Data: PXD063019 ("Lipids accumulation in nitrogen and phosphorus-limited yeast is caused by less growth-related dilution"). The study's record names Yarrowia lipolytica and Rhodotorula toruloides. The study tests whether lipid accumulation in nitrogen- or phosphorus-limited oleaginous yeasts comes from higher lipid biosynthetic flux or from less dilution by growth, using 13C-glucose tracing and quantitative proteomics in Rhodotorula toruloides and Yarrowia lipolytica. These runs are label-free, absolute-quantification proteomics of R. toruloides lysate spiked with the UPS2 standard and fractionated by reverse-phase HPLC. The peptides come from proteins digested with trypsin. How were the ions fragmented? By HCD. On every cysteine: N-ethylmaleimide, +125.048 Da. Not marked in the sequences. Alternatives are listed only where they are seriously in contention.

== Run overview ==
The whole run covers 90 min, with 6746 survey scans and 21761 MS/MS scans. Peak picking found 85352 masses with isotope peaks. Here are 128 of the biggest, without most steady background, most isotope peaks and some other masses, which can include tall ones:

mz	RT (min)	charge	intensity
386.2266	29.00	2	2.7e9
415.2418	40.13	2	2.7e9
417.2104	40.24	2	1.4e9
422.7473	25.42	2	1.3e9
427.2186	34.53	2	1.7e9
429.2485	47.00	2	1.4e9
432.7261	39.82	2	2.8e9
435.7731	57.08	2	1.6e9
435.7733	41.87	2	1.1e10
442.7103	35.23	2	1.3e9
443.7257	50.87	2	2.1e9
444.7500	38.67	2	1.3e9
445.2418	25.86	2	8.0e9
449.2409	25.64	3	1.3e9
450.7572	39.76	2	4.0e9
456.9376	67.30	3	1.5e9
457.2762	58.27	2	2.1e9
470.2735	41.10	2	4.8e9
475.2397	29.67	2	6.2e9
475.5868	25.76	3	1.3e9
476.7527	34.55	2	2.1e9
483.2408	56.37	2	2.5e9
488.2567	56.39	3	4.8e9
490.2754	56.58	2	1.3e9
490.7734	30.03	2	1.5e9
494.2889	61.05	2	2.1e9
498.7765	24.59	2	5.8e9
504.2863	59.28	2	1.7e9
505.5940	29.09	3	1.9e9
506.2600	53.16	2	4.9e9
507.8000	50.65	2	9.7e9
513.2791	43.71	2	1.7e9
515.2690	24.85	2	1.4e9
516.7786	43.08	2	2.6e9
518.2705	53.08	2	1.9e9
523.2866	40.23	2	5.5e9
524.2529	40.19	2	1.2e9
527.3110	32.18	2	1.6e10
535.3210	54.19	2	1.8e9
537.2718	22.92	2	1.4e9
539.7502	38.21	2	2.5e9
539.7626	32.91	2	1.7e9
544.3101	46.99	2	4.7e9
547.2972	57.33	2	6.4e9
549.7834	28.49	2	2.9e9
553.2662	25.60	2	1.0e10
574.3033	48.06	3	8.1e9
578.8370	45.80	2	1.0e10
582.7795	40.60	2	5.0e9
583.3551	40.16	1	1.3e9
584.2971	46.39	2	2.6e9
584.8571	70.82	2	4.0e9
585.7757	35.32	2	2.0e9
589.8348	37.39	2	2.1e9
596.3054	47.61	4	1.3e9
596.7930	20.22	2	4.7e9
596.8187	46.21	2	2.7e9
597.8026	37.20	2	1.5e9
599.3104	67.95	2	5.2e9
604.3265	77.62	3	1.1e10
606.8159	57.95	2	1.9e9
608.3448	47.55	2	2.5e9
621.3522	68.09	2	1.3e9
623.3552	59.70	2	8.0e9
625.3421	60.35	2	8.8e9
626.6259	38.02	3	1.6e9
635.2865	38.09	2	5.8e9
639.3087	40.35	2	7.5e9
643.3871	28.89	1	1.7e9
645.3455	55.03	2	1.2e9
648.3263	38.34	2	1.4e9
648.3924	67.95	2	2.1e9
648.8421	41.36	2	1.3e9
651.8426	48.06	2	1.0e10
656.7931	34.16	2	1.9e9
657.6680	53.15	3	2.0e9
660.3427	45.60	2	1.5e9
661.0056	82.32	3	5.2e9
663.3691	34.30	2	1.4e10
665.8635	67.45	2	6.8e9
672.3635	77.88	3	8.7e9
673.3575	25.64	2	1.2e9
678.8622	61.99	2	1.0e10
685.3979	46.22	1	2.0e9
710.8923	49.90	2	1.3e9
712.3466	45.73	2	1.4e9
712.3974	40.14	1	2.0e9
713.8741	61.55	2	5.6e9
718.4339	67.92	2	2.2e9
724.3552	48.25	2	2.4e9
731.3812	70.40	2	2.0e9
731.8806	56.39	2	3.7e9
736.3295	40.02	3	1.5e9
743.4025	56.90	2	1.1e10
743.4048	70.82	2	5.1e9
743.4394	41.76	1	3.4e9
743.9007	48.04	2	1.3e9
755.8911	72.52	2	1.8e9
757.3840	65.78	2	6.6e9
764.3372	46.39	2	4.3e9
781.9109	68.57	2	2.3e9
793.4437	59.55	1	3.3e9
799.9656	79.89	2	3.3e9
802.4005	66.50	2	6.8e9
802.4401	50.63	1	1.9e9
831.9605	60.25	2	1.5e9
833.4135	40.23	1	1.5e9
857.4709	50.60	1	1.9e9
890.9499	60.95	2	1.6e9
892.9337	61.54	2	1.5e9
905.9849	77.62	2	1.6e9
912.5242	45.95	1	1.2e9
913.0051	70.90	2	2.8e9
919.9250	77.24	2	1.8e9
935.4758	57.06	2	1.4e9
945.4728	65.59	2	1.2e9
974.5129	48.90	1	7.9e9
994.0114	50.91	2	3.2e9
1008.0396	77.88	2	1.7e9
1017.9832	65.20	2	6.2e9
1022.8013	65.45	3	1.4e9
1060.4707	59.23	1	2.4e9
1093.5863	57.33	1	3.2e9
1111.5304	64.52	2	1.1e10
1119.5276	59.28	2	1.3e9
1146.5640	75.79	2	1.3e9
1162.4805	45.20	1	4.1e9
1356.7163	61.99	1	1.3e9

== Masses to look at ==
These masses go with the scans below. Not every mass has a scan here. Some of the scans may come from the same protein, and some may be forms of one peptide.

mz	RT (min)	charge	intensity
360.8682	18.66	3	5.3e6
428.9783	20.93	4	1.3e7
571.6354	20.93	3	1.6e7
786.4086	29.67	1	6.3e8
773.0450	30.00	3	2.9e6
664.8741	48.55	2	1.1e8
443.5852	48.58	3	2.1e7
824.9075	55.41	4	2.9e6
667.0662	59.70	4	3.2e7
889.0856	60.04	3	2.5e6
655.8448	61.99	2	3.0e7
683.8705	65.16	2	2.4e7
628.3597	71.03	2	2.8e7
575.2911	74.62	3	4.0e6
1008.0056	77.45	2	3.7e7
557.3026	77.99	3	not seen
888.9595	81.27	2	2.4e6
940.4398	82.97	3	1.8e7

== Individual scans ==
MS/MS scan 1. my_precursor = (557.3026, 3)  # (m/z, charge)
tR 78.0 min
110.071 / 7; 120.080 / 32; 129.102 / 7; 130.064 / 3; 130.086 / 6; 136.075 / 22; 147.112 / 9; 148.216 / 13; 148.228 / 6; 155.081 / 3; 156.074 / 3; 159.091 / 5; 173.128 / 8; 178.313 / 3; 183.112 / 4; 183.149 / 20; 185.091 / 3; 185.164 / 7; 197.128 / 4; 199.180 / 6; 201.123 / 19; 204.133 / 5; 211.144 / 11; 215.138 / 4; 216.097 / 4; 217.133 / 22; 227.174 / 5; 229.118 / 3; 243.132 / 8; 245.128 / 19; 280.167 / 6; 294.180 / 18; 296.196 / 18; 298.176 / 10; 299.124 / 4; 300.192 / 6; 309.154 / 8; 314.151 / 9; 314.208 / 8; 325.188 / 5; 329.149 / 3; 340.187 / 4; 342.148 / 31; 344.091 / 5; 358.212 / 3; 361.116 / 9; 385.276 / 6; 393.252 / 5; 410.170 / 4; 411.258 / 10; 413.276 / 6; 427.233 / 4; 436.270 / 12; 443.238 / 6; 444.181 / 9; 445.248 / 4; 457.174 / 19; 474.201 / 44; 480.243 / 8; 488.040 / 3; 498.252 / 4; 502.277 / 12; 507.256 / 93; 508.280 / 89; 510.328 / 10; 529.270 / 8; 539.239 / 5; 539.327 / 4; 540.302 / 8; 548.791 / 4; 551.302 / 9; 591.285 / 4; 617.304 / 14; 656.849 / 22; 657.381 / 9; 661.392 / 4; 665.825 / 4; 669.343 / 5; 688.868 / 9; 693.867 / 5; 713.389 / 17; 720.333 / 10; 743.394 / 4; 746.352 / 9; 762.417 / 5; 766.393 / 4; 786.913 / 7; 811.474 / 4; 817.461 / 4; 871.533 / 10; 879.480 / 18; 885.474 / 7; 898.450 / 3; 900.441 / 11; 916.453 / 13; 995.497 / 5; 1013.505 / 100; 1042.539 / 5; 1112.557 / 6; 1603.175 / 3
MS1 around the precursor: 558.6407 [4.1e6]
Top candidate: FPLSLVPGLEHGEFK 0.75 or something else 0.25
Peaks accounted for: y1 (147.112); y2 (294.180); y4 (480.243); y5 (617.304); y5^2 (309.154); y6 (746.352); y8 (916.453); y9 (1013.505); y9^2 (507.256); y10 (1112.557); y12^2 (656.849); y13^2 (713.389); y14^3 (508.280); b2 (245.128); b3 (358.212); b4 (445.248); b8 (811.474); b13^2 (688.868); y1-H2O (129.102); y1-NH3 (130.086); y8-H2O (898.450); y9-H2O (995.497); y9-H2O^2 (498.252); b4-H2O (427.233); a2 (217.133); prec-H2O^3 (551.302); int. PLS-H2O (280.167); int. LSL-H2O (296.196); int. PLS (298.176); int. SLV (300.192); int. LSL (314.208); int. PLSL (411.258); int. LSLV (413.276); int. PLSLV (510.328); int. PGLEHG (591.285); imm(H) (110.071); imm(F) (120.080)

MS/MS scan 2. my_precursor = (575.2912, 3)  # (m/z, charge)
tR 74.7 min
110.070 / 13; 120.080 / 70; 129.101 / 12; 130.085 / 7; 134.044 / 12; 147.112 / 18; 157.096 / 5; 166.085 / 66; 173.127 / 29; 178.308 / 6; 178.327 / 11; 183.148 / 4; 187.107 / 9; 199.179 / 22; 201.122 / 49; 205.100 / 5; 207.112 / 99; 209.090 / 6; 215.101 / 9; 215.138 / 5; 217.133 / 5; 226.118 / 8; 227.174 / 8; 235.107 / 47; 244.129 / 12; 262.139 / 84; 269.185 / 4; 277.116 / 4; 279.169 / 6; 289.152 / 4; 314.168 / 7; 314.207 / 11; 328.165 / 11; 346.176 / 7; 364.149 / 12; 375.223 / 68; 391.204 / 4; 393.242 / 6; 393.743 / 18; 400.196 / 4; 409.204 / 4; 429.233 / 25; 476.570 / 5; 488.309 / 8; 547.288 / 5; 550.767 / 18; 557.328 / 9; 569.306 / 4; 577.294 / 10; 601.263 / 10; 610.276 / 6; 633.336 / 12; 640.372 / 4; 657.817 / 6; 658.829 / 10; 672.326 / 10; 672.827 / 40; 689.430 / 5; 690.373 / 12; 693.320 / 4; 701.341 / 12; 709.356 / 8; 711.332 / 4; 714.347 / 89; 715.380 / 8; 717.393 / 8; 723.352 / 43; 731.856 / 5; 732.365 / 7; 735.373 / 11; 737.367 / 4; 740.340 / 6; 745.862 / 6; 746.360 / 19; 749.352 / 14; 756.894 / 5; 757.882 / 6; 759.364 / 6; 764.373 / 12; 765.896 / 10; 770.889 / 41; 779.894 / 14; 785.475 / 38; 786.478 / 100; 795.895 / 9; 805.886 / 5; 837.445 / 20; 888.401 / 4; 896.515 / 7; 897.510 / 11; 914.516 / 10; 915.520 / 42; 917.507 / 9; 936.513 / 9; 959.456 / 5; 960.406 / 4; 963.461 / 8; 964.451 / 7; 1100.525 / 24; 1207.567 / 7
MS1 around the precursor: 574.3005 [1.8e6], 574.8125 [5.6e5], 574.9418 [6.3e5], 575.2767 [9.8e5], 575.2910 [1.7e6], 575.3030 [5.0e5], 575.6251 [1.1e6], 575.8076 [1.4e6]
Top candidate: LIEQHNPMHPFTLF 0.99
Source protein: BY PROTMAP: gi|342320593|gb|EGU12533.1| Ribosome biogenesis protein tsr1 [Rhodotorula glutinis ATCC 204091] (FGENESH: predicted gene_12.9, A0A0K3CM15)
Peaks accounted for: y1 (166.085); y2 (279.169); y12^2 (749.352); y13^2 (805.886); b2 (227.174); b6 (735.373); b8 (963.461); b9 (1100.525); b9^2 (550.767); b11^2 (672.827); b12^2 (723.352); b13^2 (779.894); y12-H2O^2 (740.340); b12-H2O^2 (714.347); b13-H2O^2 (770.889); a2 (199.179); int. PFT-H2O (328.165); int. PFT (346.176); int. PMHPF (610.276); imm(H) (110.070); imm(F) (120.080)

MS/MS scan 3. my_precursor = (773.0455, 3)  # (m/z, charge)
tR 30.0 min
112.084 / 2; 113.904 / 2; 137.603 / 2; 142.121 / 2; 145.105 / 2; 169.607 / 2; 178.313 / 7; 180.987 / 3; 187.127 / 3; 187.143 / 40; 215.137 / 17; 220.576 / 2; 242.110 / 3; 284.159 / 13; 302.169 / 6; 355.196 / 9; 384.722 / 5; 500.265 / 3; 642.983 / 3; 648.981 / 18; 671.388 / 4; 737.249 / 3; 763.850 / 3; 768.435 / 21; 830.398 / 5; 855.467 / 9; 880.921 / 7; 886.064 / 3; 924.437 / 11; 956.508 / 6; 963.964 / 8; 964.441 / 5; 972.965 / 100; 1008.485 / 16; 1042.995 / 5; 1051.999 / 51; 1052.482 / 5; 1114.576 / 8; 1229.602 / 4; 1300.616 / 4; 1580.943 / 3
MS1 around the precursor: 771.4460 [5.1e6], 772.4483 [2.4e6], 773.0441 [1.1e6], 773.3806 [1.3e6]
Top candidate: TLSAPSTSSANADSATSPPSSRPK 0.99
Source protein: BY PROTMAP: gi|342320593|gb|EGU12533.1| Ribosome biogenesis protein tsr1 [Rhodotorula glutinis ATCC 204091] (FGENESH: predicted gene_12.9, A0A0K3CM15)
Peaks accounted for: y6 (671.388); y7 (768.435); y7^2 (384.722); y8 (855.467); y9 (956.508); y11 (1114.576); y12 (1229.602); y17^2 (830.398); y18^2 (880.921); y19^2 (924.437); y20^2 (972.965); y21^2 (1008.485); y22^2 (1051.999); b2 (215.137); b3 (302.169); y20-H2O^2 (963.964); y20-NH3^2 (964.441); y22-H2O^2 (1042.995); b3-H2O (284.159); b4-H2O (355.196); a2 (187.143)

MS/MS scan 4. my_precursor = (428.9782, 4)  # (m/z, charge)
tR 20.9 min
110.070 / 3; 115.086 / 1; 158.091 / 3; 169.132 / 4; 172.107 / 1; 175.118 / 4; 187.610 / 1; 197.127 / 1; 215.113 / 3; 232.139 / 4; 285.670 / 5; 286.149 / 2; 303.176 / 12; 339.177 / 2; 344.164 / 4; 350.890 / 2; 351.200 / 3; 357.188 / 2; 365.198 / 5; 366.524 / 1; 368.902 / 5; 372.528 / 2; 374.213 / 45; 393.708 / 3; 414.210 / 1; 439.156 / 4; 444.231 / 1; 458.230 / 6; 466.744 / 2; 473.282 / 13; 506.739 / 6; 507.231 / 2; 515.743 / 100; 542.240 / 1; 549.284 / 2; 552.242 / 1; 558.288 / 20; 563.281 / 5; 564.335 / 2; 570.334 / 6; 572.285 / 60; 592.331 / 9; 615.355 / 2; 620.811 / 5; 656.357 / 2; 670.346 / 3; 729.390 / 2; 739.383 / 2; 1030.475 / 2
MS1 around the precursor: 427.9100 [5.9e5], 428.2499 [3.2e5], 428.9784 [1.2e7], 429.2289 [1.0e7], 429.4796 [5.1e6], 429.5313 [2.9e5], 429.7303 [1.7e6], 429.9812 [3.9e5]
Top candidate: VRAQHHGEDLPVAAGR 0.99
Source protein: Uncharacterized protein (AAT19DRAFT_9481, A0A2T0A2B3)
Peaks accounted for: y1 (175.118); y2 (232.139); y3 (303.176); y4 (374.213); y4^2 (187.610); y5 (473.282); y6 (570.334); y6^2 (285.670); b5 (592.331); b6 (729.390); b6^2 (365.198); b7^2 (393.708); b8^2 (458.230); b9 (1030.475); b9^2 (515.743); b9^3 (344.164); b10^2 (572.285); b11^2 (620.811); b11^3 (414.210); b12^2 (670.346); y1-NH3 (158.091); y2-NH3 (215.113); y3-NH3 (286.149); y4-NH3 (357.188); b9-H2O^2 (506.739); b9-NH3^2 (507.231); b10-H2O^2 (563.281); a5 (564.335); int. PV-CO (169.132); int. PV (197.127); int. HGED (439.156); imm(H) (110.070)

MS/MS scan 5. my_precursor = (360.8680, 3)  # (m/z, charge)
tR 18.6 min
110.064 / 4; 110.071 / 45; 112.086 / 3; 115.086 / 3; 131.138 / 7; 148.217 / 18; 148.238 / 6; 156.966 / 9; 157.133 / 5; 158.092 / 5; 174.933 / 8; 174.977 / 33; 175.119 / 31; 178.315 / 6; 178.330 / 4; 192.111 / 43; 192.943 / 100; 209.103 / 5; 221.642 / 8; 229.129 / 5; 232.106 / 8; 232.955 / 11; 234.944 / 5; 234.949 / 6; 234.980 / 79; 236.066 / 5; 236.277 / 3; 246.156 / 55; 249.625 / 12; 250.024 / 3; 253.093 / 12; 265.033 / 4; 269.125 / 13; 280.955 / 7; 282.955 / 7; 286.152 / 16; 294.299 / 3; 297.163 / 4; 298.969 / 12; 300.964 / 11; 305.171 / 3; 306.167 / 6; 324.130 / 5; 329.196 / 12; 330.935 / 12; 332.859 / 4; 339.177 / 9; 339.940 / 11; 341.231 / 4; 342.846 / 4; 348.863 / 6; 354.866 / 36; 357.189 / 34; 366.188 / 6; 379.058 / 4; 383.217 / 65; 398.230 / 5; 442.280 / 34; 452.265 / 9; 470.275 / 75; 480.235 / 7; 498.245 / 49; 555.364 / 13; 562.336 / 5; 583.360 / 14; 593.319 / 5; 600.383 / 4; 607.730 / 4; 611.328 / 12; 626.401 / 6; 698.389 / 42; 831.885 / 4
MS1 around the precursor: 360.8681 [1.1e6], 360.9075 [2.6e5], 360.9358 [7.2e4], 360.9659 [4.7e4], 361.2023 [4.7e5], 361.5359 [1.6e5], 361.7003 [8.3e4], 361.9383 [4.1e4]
Top candidate: ERALLDHAR 0.99
Source protein: Ribosome biogenesis regulatory protein (RHTO0S_03e02102g, A0A061AKH4)
Peaks accounted for: y1 (175.119); y2 (246.156); y3 (383.217); y3^2 (192.111); y4 (498.245); y4^2 (249.625); y5 (611.328); y5^2 (306.167); y7^2 (398.230); b2 (286.152); b3 (357.189); b4 (470.275); b5 (583.360); b6 (698.389); y1-NH3 (158.092); y2-NH3 (229.129); y3-NH3 (366.188); y4-H2O (480.235); y5-H2O (593.319); y5-H2O^2 (297.163); b2-NH3 (269.125); b3-H2O (339.177); b4-H2O (452.265); a3 (329.196); a4 (442.280); a5 (555.364); prec-H2O^3 (354.866); int. HA (209.103); int. DH (253.093); int. DHA (324.130); int. RAL (341.231); imm(H) (110.071); imm(R-NH3) (112.086)

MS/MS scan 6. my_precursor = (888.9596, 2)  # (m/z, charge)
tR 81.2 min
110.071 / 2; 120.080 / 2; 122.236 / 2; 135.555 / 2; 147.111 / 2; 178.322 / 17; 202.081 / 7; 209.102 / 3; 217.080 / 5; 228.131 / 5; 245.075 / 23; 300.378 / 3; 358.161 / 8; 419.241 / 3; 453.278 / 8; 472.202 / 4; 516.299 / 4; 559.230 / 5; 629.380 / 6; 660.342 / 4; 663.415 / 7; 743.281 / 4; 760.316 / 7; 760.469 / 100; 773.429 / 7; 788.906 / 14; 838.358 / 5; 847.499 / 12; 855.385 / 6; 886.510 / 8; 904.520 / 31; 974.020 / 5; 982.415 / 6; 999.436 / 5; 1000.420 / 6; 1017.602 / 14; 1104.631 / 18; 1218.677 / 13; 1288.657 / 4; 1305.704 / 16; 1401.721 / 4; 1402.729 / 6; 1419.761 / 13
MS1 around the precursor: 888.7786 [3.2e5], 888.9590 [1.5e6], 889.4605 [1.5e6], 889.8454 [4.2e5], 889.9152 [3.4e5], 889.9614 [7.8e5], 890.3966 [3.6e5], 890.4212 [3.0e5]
Top candidate: DEINSNSLGSPPLHALL 0.99
Source protein: BY PROTMAP: gi|342320593|gb|EGU12533.1| Ribosome biogenesis protein tsr1 [Rhodotorula glutinis ATCC 204091] (FGENESH: predicted gene_12.9, A0A0K3CM15)
Peaks accounted for: y4 (453.278); y6 (663.415); y7 (760.469); y8 (847.499); y9 (904.520); y10 (1017.602); y11 (1104.631); y12 (1218.677); y13 (1305.704); y14 (1419.761); b2 (245.075); b3 (358.161); b4 (472.202); b5 (559.230); y9-H2O (886.510); y14-NH3 (1402.729); b7-NH3 (743.281); b8-H2O (855.385); b10-H2O (999.436); b10-NH3 (1000.420); a2 (217.080); int. NS (202.081); int. HA (209.102); int. IN (228.131); int. PLHA (419.241); imm(H) (110.071)

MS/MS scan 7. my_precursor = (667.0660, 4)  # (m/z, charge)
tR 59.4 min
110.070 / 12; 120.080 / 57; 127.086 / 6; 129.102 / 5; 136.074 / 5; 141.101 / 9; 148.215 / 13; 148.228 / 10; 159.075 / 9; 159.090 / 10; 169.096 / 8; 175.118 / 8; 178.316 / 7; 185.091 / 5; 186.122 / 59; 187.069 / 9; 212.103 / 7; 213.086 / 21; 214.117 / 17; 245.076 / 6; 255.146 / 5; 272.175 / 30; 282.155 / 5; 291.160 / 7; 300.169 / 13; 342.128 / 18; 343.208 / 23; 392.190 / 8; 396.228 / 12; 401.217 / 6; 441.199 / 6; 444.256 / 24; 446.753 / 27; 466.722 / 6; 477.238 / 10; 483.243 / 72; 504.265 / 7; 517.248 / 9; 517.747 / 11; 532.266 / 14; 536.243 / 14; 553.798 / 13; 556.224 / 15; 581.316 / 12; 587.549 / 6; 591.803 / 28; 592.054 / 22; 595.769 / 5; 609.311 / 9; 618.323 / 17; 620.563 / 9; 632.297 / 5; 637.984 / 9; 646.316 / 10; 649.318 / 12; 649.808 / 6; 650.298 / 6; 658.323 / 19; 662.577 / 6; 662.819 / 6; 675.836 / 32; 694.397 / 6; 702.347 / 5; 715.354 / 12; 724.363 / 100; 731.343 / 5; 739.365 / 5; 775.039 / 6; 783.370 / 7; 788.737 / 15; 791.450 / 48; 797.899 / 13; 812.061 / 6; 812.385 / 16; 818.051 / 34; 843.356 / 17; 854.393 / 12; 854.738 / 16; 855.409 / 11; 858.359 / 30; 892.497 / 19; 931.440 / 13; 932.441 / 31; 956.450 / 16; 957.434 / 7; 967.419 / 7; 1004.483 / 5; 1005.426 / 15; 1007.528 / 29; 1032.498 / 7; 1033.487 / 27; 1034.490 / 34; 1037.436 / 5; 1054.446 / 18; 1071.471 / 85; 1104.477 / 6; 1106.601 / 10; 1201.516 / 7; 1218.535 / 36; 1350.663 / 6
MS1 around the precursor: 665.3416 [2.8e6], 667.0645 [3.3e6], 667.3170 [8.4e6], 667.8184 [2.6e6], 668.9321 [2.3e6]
Top candidate: NVENRDDLDFPDEVDTPLHTPAR 0.99
Source protein: BY PROTMAP: gi|342320593|gb|EGU12533.1| Ribosome biogenesis protein tsr1 [Rhodotorula glutinis ATCC 204091] (FGENESH: predicted gene_12.9, A0A0K3CM15)
Peaks accounted for: y1 (175.118); y3 (343.208); y4 (444.256); y5 (581.316); y5^2 (291.160); y6 (694.397); y7 (791.450); y7^2 (396.228); y8 (892.497); y8^2 (446.753); y9 (1007.528); y9^2 (504.265); y10 (1106.601); y10^2 (553.798); y11^2 (618.323); y12 (1350.663); y12^2 (675.836); y13^2 (724.363); y13^3 (483.243); y14^2 (797.899); y14^3 (532.266); y15^2 (855.409); y20^3 (775.039); y21^3 (818.051); b2 (214.117); b7 (843.356); b8 (956.450); b9 (1071.471); b9^2 (536.243); b10 (1218.535); y5-H2O^2 (282.155); y11-H2O^2 (609.311); y13-H2O^2 (715.354); b9-NH3 (1054.446); b10-NH3 (1201.516); a2 (186.122); prec-NH3^4 (662.819); int. PA-CO (141.101); int. PA (169.096); int. PD-CO (185.091); int. PD (213.086); int. DE (245.076); int. PDE (342.128); int. PDEV (441.199); int. PDEVD (556.224); imm(H) (110.070); imm(F) (120.080)

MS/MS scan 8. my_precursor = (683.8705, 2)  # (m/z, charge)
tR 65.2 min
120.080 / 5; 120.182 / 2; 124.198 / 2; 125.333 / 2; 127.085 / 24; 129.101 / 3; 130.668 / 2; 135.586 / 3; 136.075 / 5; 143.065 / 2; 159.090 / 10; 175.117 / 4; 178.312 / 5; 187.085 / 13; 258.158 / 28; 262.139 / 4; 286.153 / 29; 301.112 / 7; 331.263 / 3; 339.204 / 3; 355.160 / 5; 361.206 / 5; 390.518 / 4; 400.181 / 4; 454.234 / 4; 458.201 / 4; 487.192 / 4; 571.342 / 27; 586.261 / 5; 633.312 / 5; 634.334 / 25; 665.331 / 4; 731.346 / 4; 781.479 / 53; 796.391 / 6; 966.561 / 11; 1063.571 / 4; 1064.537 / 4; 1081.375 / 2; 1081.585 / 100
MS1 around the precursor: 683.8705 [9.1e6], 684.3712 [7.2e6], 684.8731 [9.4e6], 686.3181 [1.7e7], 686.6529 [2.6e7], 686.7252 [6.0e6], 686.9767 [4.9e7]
Top candidate: VWDGQPLPIVDK 0.99
Source protein: BY PROTMAP: gi|342320593|gb|EGU12533.1| Ribosome biogenesis protein tsr1 [Rhodotorula glutinis ATCC 204091] (FGENESH: predicted gene_12.9, A0A0K3CM15)
Peaks accounted for: y2 (262.139); y3 (361.206); y5 (571.342); y7 (781.479); y9 (966.561); y10 (1081.585); y11^2 (634.334); b2 (286.153); b4 (458.201); b5 (586.261); b7 (796.391); y1-H2O (129.101); y10-H2O (1063.571); a2 (258.158); int. DGQ (301.112); int. WDGQ (487.192); imm(W) (159.090)

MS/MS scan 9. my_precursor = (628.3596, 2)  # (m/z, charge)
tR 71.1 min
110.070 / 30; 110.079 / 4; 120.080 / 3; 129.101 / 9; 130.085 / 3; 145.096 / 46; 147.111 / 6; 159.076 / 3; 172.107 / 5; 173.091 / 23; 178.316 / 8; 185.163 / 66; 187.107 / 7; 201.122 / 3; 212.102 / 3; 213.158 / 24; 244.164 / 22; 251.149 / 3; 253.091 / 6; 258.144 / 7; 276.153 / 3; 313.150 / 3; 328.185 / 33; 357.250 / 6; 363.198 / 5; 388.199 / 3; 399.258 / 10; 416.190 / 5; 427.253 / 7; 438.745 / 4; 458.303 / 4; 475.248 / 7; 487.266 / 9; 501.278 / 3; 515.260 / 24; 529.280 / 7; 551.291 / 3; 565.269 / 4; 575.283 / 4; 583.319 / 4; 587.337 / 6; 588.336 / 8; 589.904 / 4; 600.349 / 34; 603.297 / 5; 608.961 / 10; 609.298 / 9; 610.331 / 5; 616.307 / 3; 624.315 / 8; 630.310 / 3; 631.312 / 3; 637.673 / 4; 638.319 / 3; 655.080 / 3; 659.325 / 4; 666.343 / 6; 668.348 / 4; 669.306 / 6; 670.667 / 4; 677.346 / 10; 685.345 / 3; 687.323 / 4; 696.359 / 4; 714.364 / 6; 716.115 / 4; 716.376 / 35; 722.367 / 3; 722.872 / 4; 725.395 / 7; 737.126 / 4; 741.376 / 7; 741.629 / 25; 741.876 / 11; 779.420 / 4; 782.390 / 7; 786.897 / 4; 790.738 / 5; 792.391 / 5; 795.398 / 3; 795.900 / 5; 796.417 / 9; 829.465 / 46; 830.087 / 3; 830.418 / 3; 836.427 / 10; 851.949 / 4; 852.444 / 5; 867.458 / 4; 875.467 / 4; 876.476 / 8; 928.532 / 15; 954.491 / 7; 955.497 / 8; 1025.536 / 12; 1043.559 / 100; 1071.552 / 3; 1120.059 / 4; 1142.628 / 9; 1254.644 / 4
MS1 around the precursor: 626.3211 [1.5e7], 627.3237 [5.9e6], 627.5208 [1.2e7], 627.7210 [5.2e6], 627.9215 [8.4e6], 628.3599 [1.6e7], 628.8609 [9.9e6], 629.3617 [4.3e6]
Top candidate: LVDVLEETLPK 0.99
Source protein: Ribosome 60S biogenesis N-terminal-domain containing protein (FGENESH: predicted gene_10.291, A0A0K3CKV2)
Peaks accounted for: y1 (147.111); y2 (244.164); y3 (357.250); y5 (587.337); y6 (716.376); y7 (829.465); y8 (928.532); y9 (1043.559); y10 (1142.628); b2 (213.158); b3 (328.185); b4 (427.253); y1-H2O (129.101); y1-NH3 (130.085); y9-H2O (1025.536); a2 (185.163); a4 (399.258)
Probable co-eluting peptide: TATGVAQHDIASAAHLAQHDIASAAHLAQEK/5 at m/z 627.52, with b2 (173.091); y2 (276.153); y4 (475.248); y5 (588.336); y6 (725.395); y9 (954.491)

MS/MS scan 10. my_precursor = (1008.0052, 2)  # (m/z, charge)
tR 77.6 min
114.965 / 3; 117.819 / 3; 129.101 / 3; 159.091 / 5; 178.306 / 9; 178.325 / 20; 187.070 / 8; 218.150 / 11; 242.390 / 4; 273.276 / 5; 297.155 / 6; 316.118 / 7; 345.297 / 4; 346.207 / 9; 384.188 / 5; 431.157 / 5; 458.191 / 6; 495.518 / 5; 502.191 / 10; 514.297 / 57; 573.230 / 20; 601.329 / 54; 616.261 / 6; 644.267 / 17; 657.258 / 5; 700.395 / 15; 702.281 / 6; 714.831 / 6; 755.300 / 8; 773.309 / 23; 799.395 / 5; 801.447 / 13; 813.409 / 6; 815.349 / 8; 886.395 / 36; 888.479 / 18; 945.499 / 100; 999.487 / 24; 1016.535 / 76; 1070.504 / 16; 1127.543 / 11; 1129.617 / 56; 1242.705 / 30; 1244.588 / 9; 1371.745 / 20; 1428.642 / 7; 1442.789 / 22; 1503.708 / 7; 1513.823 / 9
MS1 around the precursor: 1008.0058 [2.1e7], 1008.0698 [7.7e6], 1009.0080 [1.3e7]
Top candidate: ADEWAAELLAGSTVSPAQAK 0.99
Source protein: Ribosome 60S biogenesis N-terminal-domain containing protein (FGENESH: predicted gene_10.291, A0A0K3CKV2)
Peaks accounted for: y2 (218.150); y3 (346.207); y5 (514.297); y6 (601.329); y7 (700.395); y8 (801.447); y9 (888.479); y10 (945.499); y11 (1016.535); y12 (1129.617); y13 (1242.705); y14 (1371.745); y15 (1442.789); y16 (1513.823); b2 (187.070); b3 (316.118); b4 (502.191); b5 (573.230); b6 (644.267); b7 (773.309); b8 (886.395); b9 (999.487); b10 (1070.504); b11 (1127.543); y1-H2O (129.101); b7-H2O (755.300); int. PAQ (297.155); int. SPAQ (384.188); int. DEW (431.157); imm(W) (159.091)

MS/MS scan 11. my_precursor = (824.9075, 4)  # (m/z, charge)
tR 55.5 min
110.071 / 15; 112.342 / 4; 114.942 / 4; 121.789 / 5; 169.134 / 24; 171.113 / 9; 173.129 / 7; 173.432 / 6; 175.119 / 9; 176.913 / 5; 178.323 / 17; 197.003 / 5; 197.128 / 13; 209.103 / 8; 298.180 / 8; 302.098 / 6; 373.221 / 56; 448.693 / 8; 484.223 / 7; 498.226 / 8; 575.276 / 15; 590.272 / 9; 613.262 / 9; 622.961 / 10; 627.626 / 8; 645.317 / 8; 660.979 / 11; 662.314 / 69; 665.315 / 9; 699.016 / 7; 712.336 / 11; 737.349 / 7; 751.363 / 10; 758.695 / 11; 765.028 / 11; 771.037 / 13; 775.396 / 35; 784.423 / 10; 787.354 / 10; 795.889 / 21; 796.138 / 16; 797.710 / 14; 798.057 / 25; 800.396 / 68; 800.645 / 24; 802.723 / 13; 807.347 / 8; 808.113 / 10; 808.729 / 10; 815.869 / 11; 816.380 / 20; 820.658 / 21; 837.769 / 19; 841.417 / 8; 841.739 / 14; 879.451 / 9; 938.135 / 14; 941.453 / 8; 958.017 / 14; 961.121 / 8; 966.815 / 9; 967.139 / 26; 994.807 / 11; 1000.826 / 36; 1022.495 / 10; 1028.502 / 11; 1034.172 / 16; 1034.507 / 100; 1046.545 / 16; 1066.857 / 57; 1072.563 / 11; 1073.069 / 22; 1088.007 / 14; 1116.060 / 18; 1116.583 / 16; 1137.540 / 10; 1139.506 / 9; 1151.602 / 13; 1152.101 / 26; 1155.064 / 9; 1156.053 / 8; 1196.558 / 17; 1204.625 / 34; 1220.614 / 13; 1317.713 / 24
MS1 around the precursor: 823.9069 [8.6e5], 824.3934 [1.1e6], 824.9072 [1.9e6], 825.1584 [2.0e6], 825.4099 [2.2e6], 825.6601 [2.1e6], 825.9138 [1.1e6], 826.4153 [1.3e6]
Top candidate: VPTTSADDAHASPDQHVHLIGTGTLLSSDPTR 0.99
Source protein: BY PROTMAP: gi|342320593|gb|EGU12533.1| Ribosome biogenesis protein tsr1 [Rhodotorula glutinis ATCC 204091] (FGENESH: predicted gene_12.9, A0A0K3CM15)
Peaks accounted for: y1 (175.119); y3 (373.221); y5 (575.276); y6 (662.314); y7 (775.396); y10 (1046.545); y12 (1204.625); y13 (1317.713); y15^2 (784.423); y20^2 (1072.563); y21^2 (1116.060); y22^2 (1151.602); y28^3 (966.815); y30^3 (1034.172); b2 (197.128); b3 (298.180); b8 (787.354); b10^2 (498.226); b16^2 (815.869); b18^3 (622.961); b25^3 (841.417); y18-NH3^2 (958.017); b16-NH3^2 (807.347); b24-NH3^2 (1196.558); a2 (169.134); prec-NH3^4 (820.658); int. ADD (302.098); imm(H) (110.071); y20^2 iso1 (1073.069); y22^2 iso1 (1152.101)

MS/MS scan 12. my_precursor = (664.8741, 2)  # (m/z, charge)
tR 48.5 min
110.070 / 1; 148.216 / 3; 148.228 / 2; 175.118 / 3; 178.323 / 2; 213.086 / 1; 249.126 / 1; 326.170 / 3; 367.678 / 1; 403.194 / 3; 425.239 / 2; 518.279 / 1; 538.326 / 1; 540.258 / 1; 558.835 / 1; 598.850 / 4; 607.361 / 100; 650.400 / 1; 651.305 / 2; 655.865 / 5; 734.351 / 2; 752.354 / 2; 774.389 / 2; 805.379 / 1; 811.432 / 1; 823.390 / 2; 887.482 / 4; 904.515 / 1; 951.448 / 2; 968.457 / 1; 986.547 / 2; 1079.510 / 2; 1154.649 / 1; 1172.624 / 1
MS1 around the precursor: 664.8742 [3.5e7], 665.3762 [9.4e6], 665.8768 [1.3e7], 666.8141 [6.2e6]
Top candidate: DPLVLQQGFRR 0.99
Source protein: BY PROTMAP: gi|342320593|gb|EGU12533.1| Ribosome biogenesis protein tsr1 [Rhodotorula glutinis ATCC 204091] (FGENESH: predicted gene_12.9, A0A0K3CM15)
Peaks accounted for: y1 (175.118); y7 (904.515); y9^2 (558.835); y10^2 (607.361); b2 (213.086); b3 (326.170); b4 (425.239); b5 (538.326); b10 (1154.649); y4-NH3 (518.279); y6-NH3 (774.389); y7-NH3 (887.482); y8-NH3 (986.547); y10-NH3^2 (598.850); prec-H2O^2 (655.865)

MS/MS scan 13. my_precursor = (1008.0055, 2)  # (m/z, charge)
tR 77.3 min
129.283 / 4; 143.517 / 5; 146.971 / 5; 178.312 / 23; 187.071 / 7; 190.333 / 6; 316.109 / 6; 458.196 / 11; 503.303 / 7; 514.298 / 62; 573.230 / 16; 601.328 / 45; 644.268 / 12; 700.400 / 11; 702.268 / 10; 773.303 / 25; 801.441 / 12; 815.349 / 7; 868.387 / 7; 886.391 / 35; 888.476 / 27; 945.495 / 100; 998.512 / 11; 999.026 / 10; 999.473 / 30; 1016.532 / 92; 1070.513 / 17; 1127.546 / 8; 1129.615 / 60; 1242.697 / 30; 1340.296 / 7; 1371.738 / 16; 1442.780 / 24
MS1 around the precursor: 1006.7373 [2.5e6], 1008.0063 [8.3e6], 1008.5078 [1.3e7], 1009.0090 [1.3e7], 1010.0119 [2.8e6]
Same precursor as scan 10 and at about the same time. Recurring here: scan 10's y8, y9, y10, y11, y12, y13, y14 and y15.
Top candidate: ADEWAAELLAGSTVSPAQAK 0.99
Source protein: Ribosome 60S biogenesis N-terminal-domain containing protein (FGENESH: predicted gene_10.291, A0A0K3CKV2)
Peaks accounted for: y5 (514.298); y6 (601.328); y7 (700.400); y8 (801.441); y9 (888.476); y10 (945.495); y11 (1016.532); y12 (1129.615); y13 (1242.697); y14 (1371.738); y15 (1442.780); b2 (187.071); b3 (316.109); b5 (573.230); b6 (644.268); b7 (773.303); b8 (886.391); b9 (999.473); b10 (1070.513); b11 (1127.546); y11-H2O (998.512); b8-H2O (868.387)

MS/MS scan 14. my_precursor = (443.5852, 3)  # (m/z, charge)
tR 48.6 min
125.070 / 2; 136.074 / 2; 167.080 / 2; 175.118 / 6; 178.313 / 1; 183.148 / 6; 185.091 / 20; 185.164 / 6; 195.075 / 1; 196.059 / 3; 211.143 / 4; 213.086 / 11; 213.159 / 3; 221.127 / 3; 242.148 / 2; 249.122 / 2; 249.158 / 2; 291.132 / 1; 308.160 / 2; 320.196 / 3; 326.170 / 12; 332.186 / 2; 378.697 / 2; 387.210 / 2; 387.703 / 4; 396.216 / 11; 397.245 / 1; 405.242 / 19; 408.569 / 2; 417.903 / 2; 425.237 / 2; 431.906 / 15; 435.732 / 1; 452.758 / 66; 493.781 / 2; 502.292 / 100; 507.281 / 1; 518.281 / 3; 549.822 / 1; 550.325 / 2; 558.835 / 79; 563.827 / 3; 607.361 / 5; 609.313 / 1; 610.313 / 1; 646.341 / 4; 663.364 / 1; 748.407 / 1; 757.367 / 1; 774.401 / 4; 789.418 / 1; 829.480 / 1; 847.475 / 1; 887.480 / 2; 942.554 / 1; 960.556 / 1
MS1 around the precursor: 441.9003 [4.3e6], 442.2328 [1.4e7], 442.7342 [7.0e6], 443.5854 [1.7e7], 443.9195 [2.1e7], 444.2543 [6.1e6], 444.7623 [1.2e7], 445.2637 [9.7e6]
Same neutral mass as scan 12, at another charge and at about the same time. Shared peaks include scan 12's b2, b3, b4, y1, y9^2 and y10^2.
Top candidate: DPLVLQQGFRR 0.99
Source protein: BY PROTMAP: gi|342320593|gb|EGU12533.1| Ribosome biogenesis protein tsr1 [Rhodotorula glutinis ATCC 204091] (FGENESH: predicted gene_12.9, A0A0K3CM15)
Peaks accounted for: y1 (175.118); y5 (663.364); y5^2 (332.186); y6^2 (396.216); y7^2 (452.758); y8^2 (502.292); y9^2 (558.835); y10^2 (607.361); y10^3 (405.242); b2 (213.086); b3 (326.170); b4 (425.237); y4-NH3 (518.281); y5-NH3 (646.341); y6-NH3 (774.401); y6-NH3^2 (387.703); y7-NH3 (887.480); y8-NH3^2 (493.781); y9-NH3^2 (550.325); b2-H2O (195.075); b3-H2O (308.160); a2 (185.091); a4 (397.245); int. PL-CO (183.148); int. LV-CO (185.164); int. PL (211.143); int. LV (213.159); int. LQ (242.148)

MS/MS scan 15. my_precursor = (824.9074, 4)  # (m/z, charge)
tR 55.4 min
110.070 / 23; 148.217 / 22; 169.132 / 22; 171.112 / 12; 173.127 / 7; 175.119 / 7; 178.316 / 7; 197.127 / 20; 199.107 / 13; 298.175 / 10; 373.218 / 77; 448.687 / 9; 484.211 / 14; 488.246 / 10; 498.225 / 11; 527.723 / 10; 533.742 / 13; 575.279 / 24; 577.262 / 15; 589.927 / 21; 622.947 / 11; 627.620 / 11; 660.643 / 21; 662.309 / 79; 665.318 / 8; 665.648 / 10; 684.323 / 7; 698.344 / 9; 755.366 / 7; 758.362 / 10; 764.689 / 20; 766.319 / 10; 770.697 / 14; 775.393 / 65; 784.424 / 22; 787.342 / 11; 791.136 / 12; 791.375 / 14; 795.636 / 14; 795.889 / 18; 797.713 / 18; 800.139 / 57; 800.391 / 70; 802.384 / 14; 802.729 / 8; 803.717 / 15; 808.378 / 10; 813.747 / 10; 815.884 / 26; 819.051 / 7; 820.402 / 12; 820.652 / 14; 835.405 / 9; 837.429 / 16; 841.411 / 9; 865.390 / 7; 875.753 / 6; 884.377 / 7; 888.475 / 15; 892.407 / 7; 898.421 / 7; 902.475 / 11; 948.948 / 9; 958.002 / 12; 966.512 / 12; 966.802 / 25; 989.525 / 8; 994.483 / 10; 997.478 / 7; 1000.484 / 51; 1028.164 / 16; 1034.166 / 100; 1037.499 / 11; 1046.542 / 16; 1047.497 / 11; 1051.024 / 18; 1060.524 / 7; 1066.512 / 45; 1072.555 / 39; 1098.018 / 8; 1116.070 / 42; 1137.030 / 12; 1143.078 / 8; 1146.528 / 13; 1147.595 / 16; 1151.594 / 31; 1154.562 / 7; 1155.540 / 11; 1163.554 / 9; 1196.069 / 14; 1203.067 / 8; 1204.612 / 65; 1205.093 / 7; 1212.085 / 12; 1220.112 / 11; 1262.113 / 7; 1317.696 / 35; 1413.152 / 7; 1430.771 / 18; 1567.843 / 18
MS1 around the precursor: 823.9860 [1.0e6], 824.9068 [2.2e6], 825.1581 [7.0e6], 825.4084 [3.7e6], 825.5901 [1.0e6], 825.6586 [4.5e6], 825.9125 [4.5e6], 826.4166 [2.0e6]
Same precursor as scan 11 and at about the same time. The peaks in common include that scan's y12, y13, y15^2, y20^2, y21^2, y22^2, y28^3 and y30^3.
Top candidate: VPTTSADDAHASPDQHVHLIGTGTLLSSDPTR 0.99
Source protein: BY PROTMAP: gi|342320593|gb|EGU12533.1| Ribosome biogenesis protein tsr1 [Rhodotorula glutinis ATCC 204091] (FGENESH: predicted gene_12.9, A0A0K3CM15)
Peaks accounted for: y1 (175.119); y3 (373.218); y4 (488.246); y5 (575.279); y6 (662.309); y7 (775.393); y8 (888.475); y9 (989.525); y10 (1046.542); y11 (1147.595); y12 (1204.612); y13 (1317.696); y14 (1430.771); y15 (1567.843); y15^2 (784.424); y18^2 (966.512); y20^2 (1072.555); y21^2 (1116.070); y22^2 (1151.594); y23^2 (1220.112); y23^3 (813.747); y24^3 (837.429); y28^3 (966.802); y29^3 (1000.484); y30^3 (1034.166); y31^3 (1066.512); y31^4 (800.139); b2 (197.127); b3 (298.175); b8 (787.342); b10^2 (498.225); b11^2 (533.742); b12^2 (577.262); b17^2 (865.390); b18^3 (622.947); b19^3 (660.643); b20^3 (698.344); b24^3 (803.717); b25^3 (841.411); y7-NH3 (758.362); y18-NH3^2 (958.002); y22-NH3^2 (1143.078); b24-H2O^2 (1196.069); a2 (169.132); prec-H2O^4 (820.402); prec-NH3^4 (820.652); int. IG (171.112); int. PT (199.107); imm(H) (110.070); y31^4 iso1 (800.391)

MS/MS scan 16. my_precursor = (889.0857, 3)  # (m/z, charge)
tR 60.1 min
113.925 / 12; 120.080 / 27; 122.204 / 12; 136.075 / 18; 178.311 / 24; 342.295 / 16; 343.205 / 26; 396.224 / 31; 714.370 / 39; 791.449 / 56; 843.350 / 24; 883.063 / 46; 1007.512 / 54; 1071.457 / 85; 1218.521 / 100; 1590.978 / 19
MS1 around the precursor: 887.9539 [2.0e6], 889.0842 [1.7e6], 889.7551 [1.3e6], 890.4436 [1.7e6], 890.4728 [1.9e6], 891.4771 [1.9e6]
The same neutral mass as scan 7, at another charge. Recurring here: that scan's b7, b9, b10, y3, y7, y7^2 and y9.
Top candidate: NVENRDDLDFPDEVDTPLHTPAR 0.90
Source protein: BY PROTMAP: gi|342320593|gb|EGU12533.1| Ribosome biogenesis protein tsr1 [Rhodotorula glutinis ATCC 204091] (FGENESH: predicted gene_12.9, A0A0K3CM15)
Peaks accounted for: y3 (343.205); y7 (791.449); y7^2 (396.224); y9 (1007.512); b7 (843.350); b9 (1071.457); b10 (1218.521); prec-H2O^3 (883.063); imm(F) (120.080)

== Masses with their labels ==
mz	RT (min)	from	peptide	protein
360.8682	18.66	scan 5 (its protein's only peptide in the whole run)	ERALLDHAR	Ribosome biogenesis regulatory protein (A0A061AKH4) (rests on one peptide)
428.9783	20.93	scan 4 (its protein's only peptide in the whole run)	VRAQHHGEDLPVAAGR	Uncharacterized protein (A0A2T0A2B3) (rests on one peptide)
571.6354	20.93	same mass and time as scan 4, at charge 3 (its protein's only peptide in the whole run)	VRAQHHGEDLPVAAGR	Uncharacterized protein (A0A2T0A2B3) (rests on one peptide)
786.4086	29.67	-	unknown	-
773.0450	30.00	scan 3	TLSAPSTSSANADSATSPPSSRPK	BY PROTMAP: gi|342320593|gb|EGU12533.1| Ribosome biogenesis protein tsr1 [Rhodotorula glutinis ATCC 204091] (A0A0K3CM15)
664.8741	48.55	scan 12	DPLVLQQGFRR	BY PROTMAP: gi|342320593|gb|EGU12533.1| Ribosome biogenesis protein tsr1 [Rhodotorula glutinis ATCC 204091] (A0A0K3CM15)
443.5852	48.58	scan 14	DPLVLQQGFRR	BY PROTMAP: gi|342320593|gb|EGU12533.1| Ribosome biogenesis protein tsr1 [Rhodotorula glutinis ATCC 204091] (A0A0K3CM15)
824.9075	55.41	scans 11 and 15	VPTTSADDAHASPDQHVHLIGTGTLLSSDPTR	BY PROTMAP: gi|342320593|gb|EGU12533.1| Ribosome biogenesis protein tsr1 [Rhodotorula glutinis ATCC 204091] (A0A0K3CM15)
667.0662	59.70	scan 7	NVENRDDLDFPDEVDTPLHTPAR	BY PROTMAP: gi|342320593|gb|EGU12533.1| Ribosome biogenesis protein tsr1 [Rhodotorula glutinis ATCC 204091] (A0A0K3CM15)
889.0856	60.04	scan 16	NVENRDDLDFPDEVDTPLHTPAR	BY PROTMAP: gi|342320593|gb|EGU12533.1| Ribosome biogenesis protein tsr1 [Rhodotorula glutinis ATCC 204091] (A0A0K3CM15)
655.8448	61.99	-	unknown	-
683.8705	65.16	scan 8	VWDGQPLPIVDK	BY PROTMAP: gi|342320593|gb|EGU12533.1| Ribosome biogenesis protein tsr1 [Rhodotorula glutinis ATCC 204091] (A0A0K3CM15)
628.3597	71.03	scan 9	LVDVLEETLPK	Ribosome 60S biogenesis N-terminal-domain containing protein (A0A0K3CKV2)
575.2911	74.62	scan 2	LIEQHNPMHPFTLF	BY PROTMAP: gi|342320593|gb|EGU12533.1| Ribosome biogenesis protein tsr1 [Rhodotorula glutinis ATCC 204091] (A0A0K3CM15)
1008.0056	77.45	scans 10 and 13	ADEWAAELLAGSTVSPAQAK	Ribosome 60S biogenesis N-terminal-domain containing protein (A0A0K3CKV2)
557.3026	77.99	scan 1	FPLSLVPGLEHGEFK (uncertain)	-
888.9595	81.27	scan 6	DEINSNSLGSPPLHALL	BY PROTMAP: gi|342320593|gb|EGU12533.1| Ribosome biogenesis protein tsr1 [Rhodotorula glutinis ATCC 204091] (A0A0K3CM15)
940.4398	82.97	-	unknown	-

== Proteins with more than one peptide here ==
- Scans 2, 3, 6, 7, 8, 11, 12, 14, 15 and 16: 7 peptides of BY PROTMAP: gi|342320593|gb|EGU12533.1| Ribosome biogenesis protein tsr1 [Rhodotorula glutinis ATCC 204091] (FGENESH: predicted gene_12.9, A0A0K3CM15). These scans cover residues 930-952, 1021-1034, 1064-1074, 1131-1162, 1251-1262, 1569-1585 and 1761-1784 of its 1957 residues.
- Scans 9, 10 and 13: 2 peptides of Ribosome 60S biogenesis N-terminal-domain containing protein (FGENESH: predicted gene_10.291, A0A0K3CKV2). These scans cover residues 783-793 and 1135-1154 of its 1899 residues.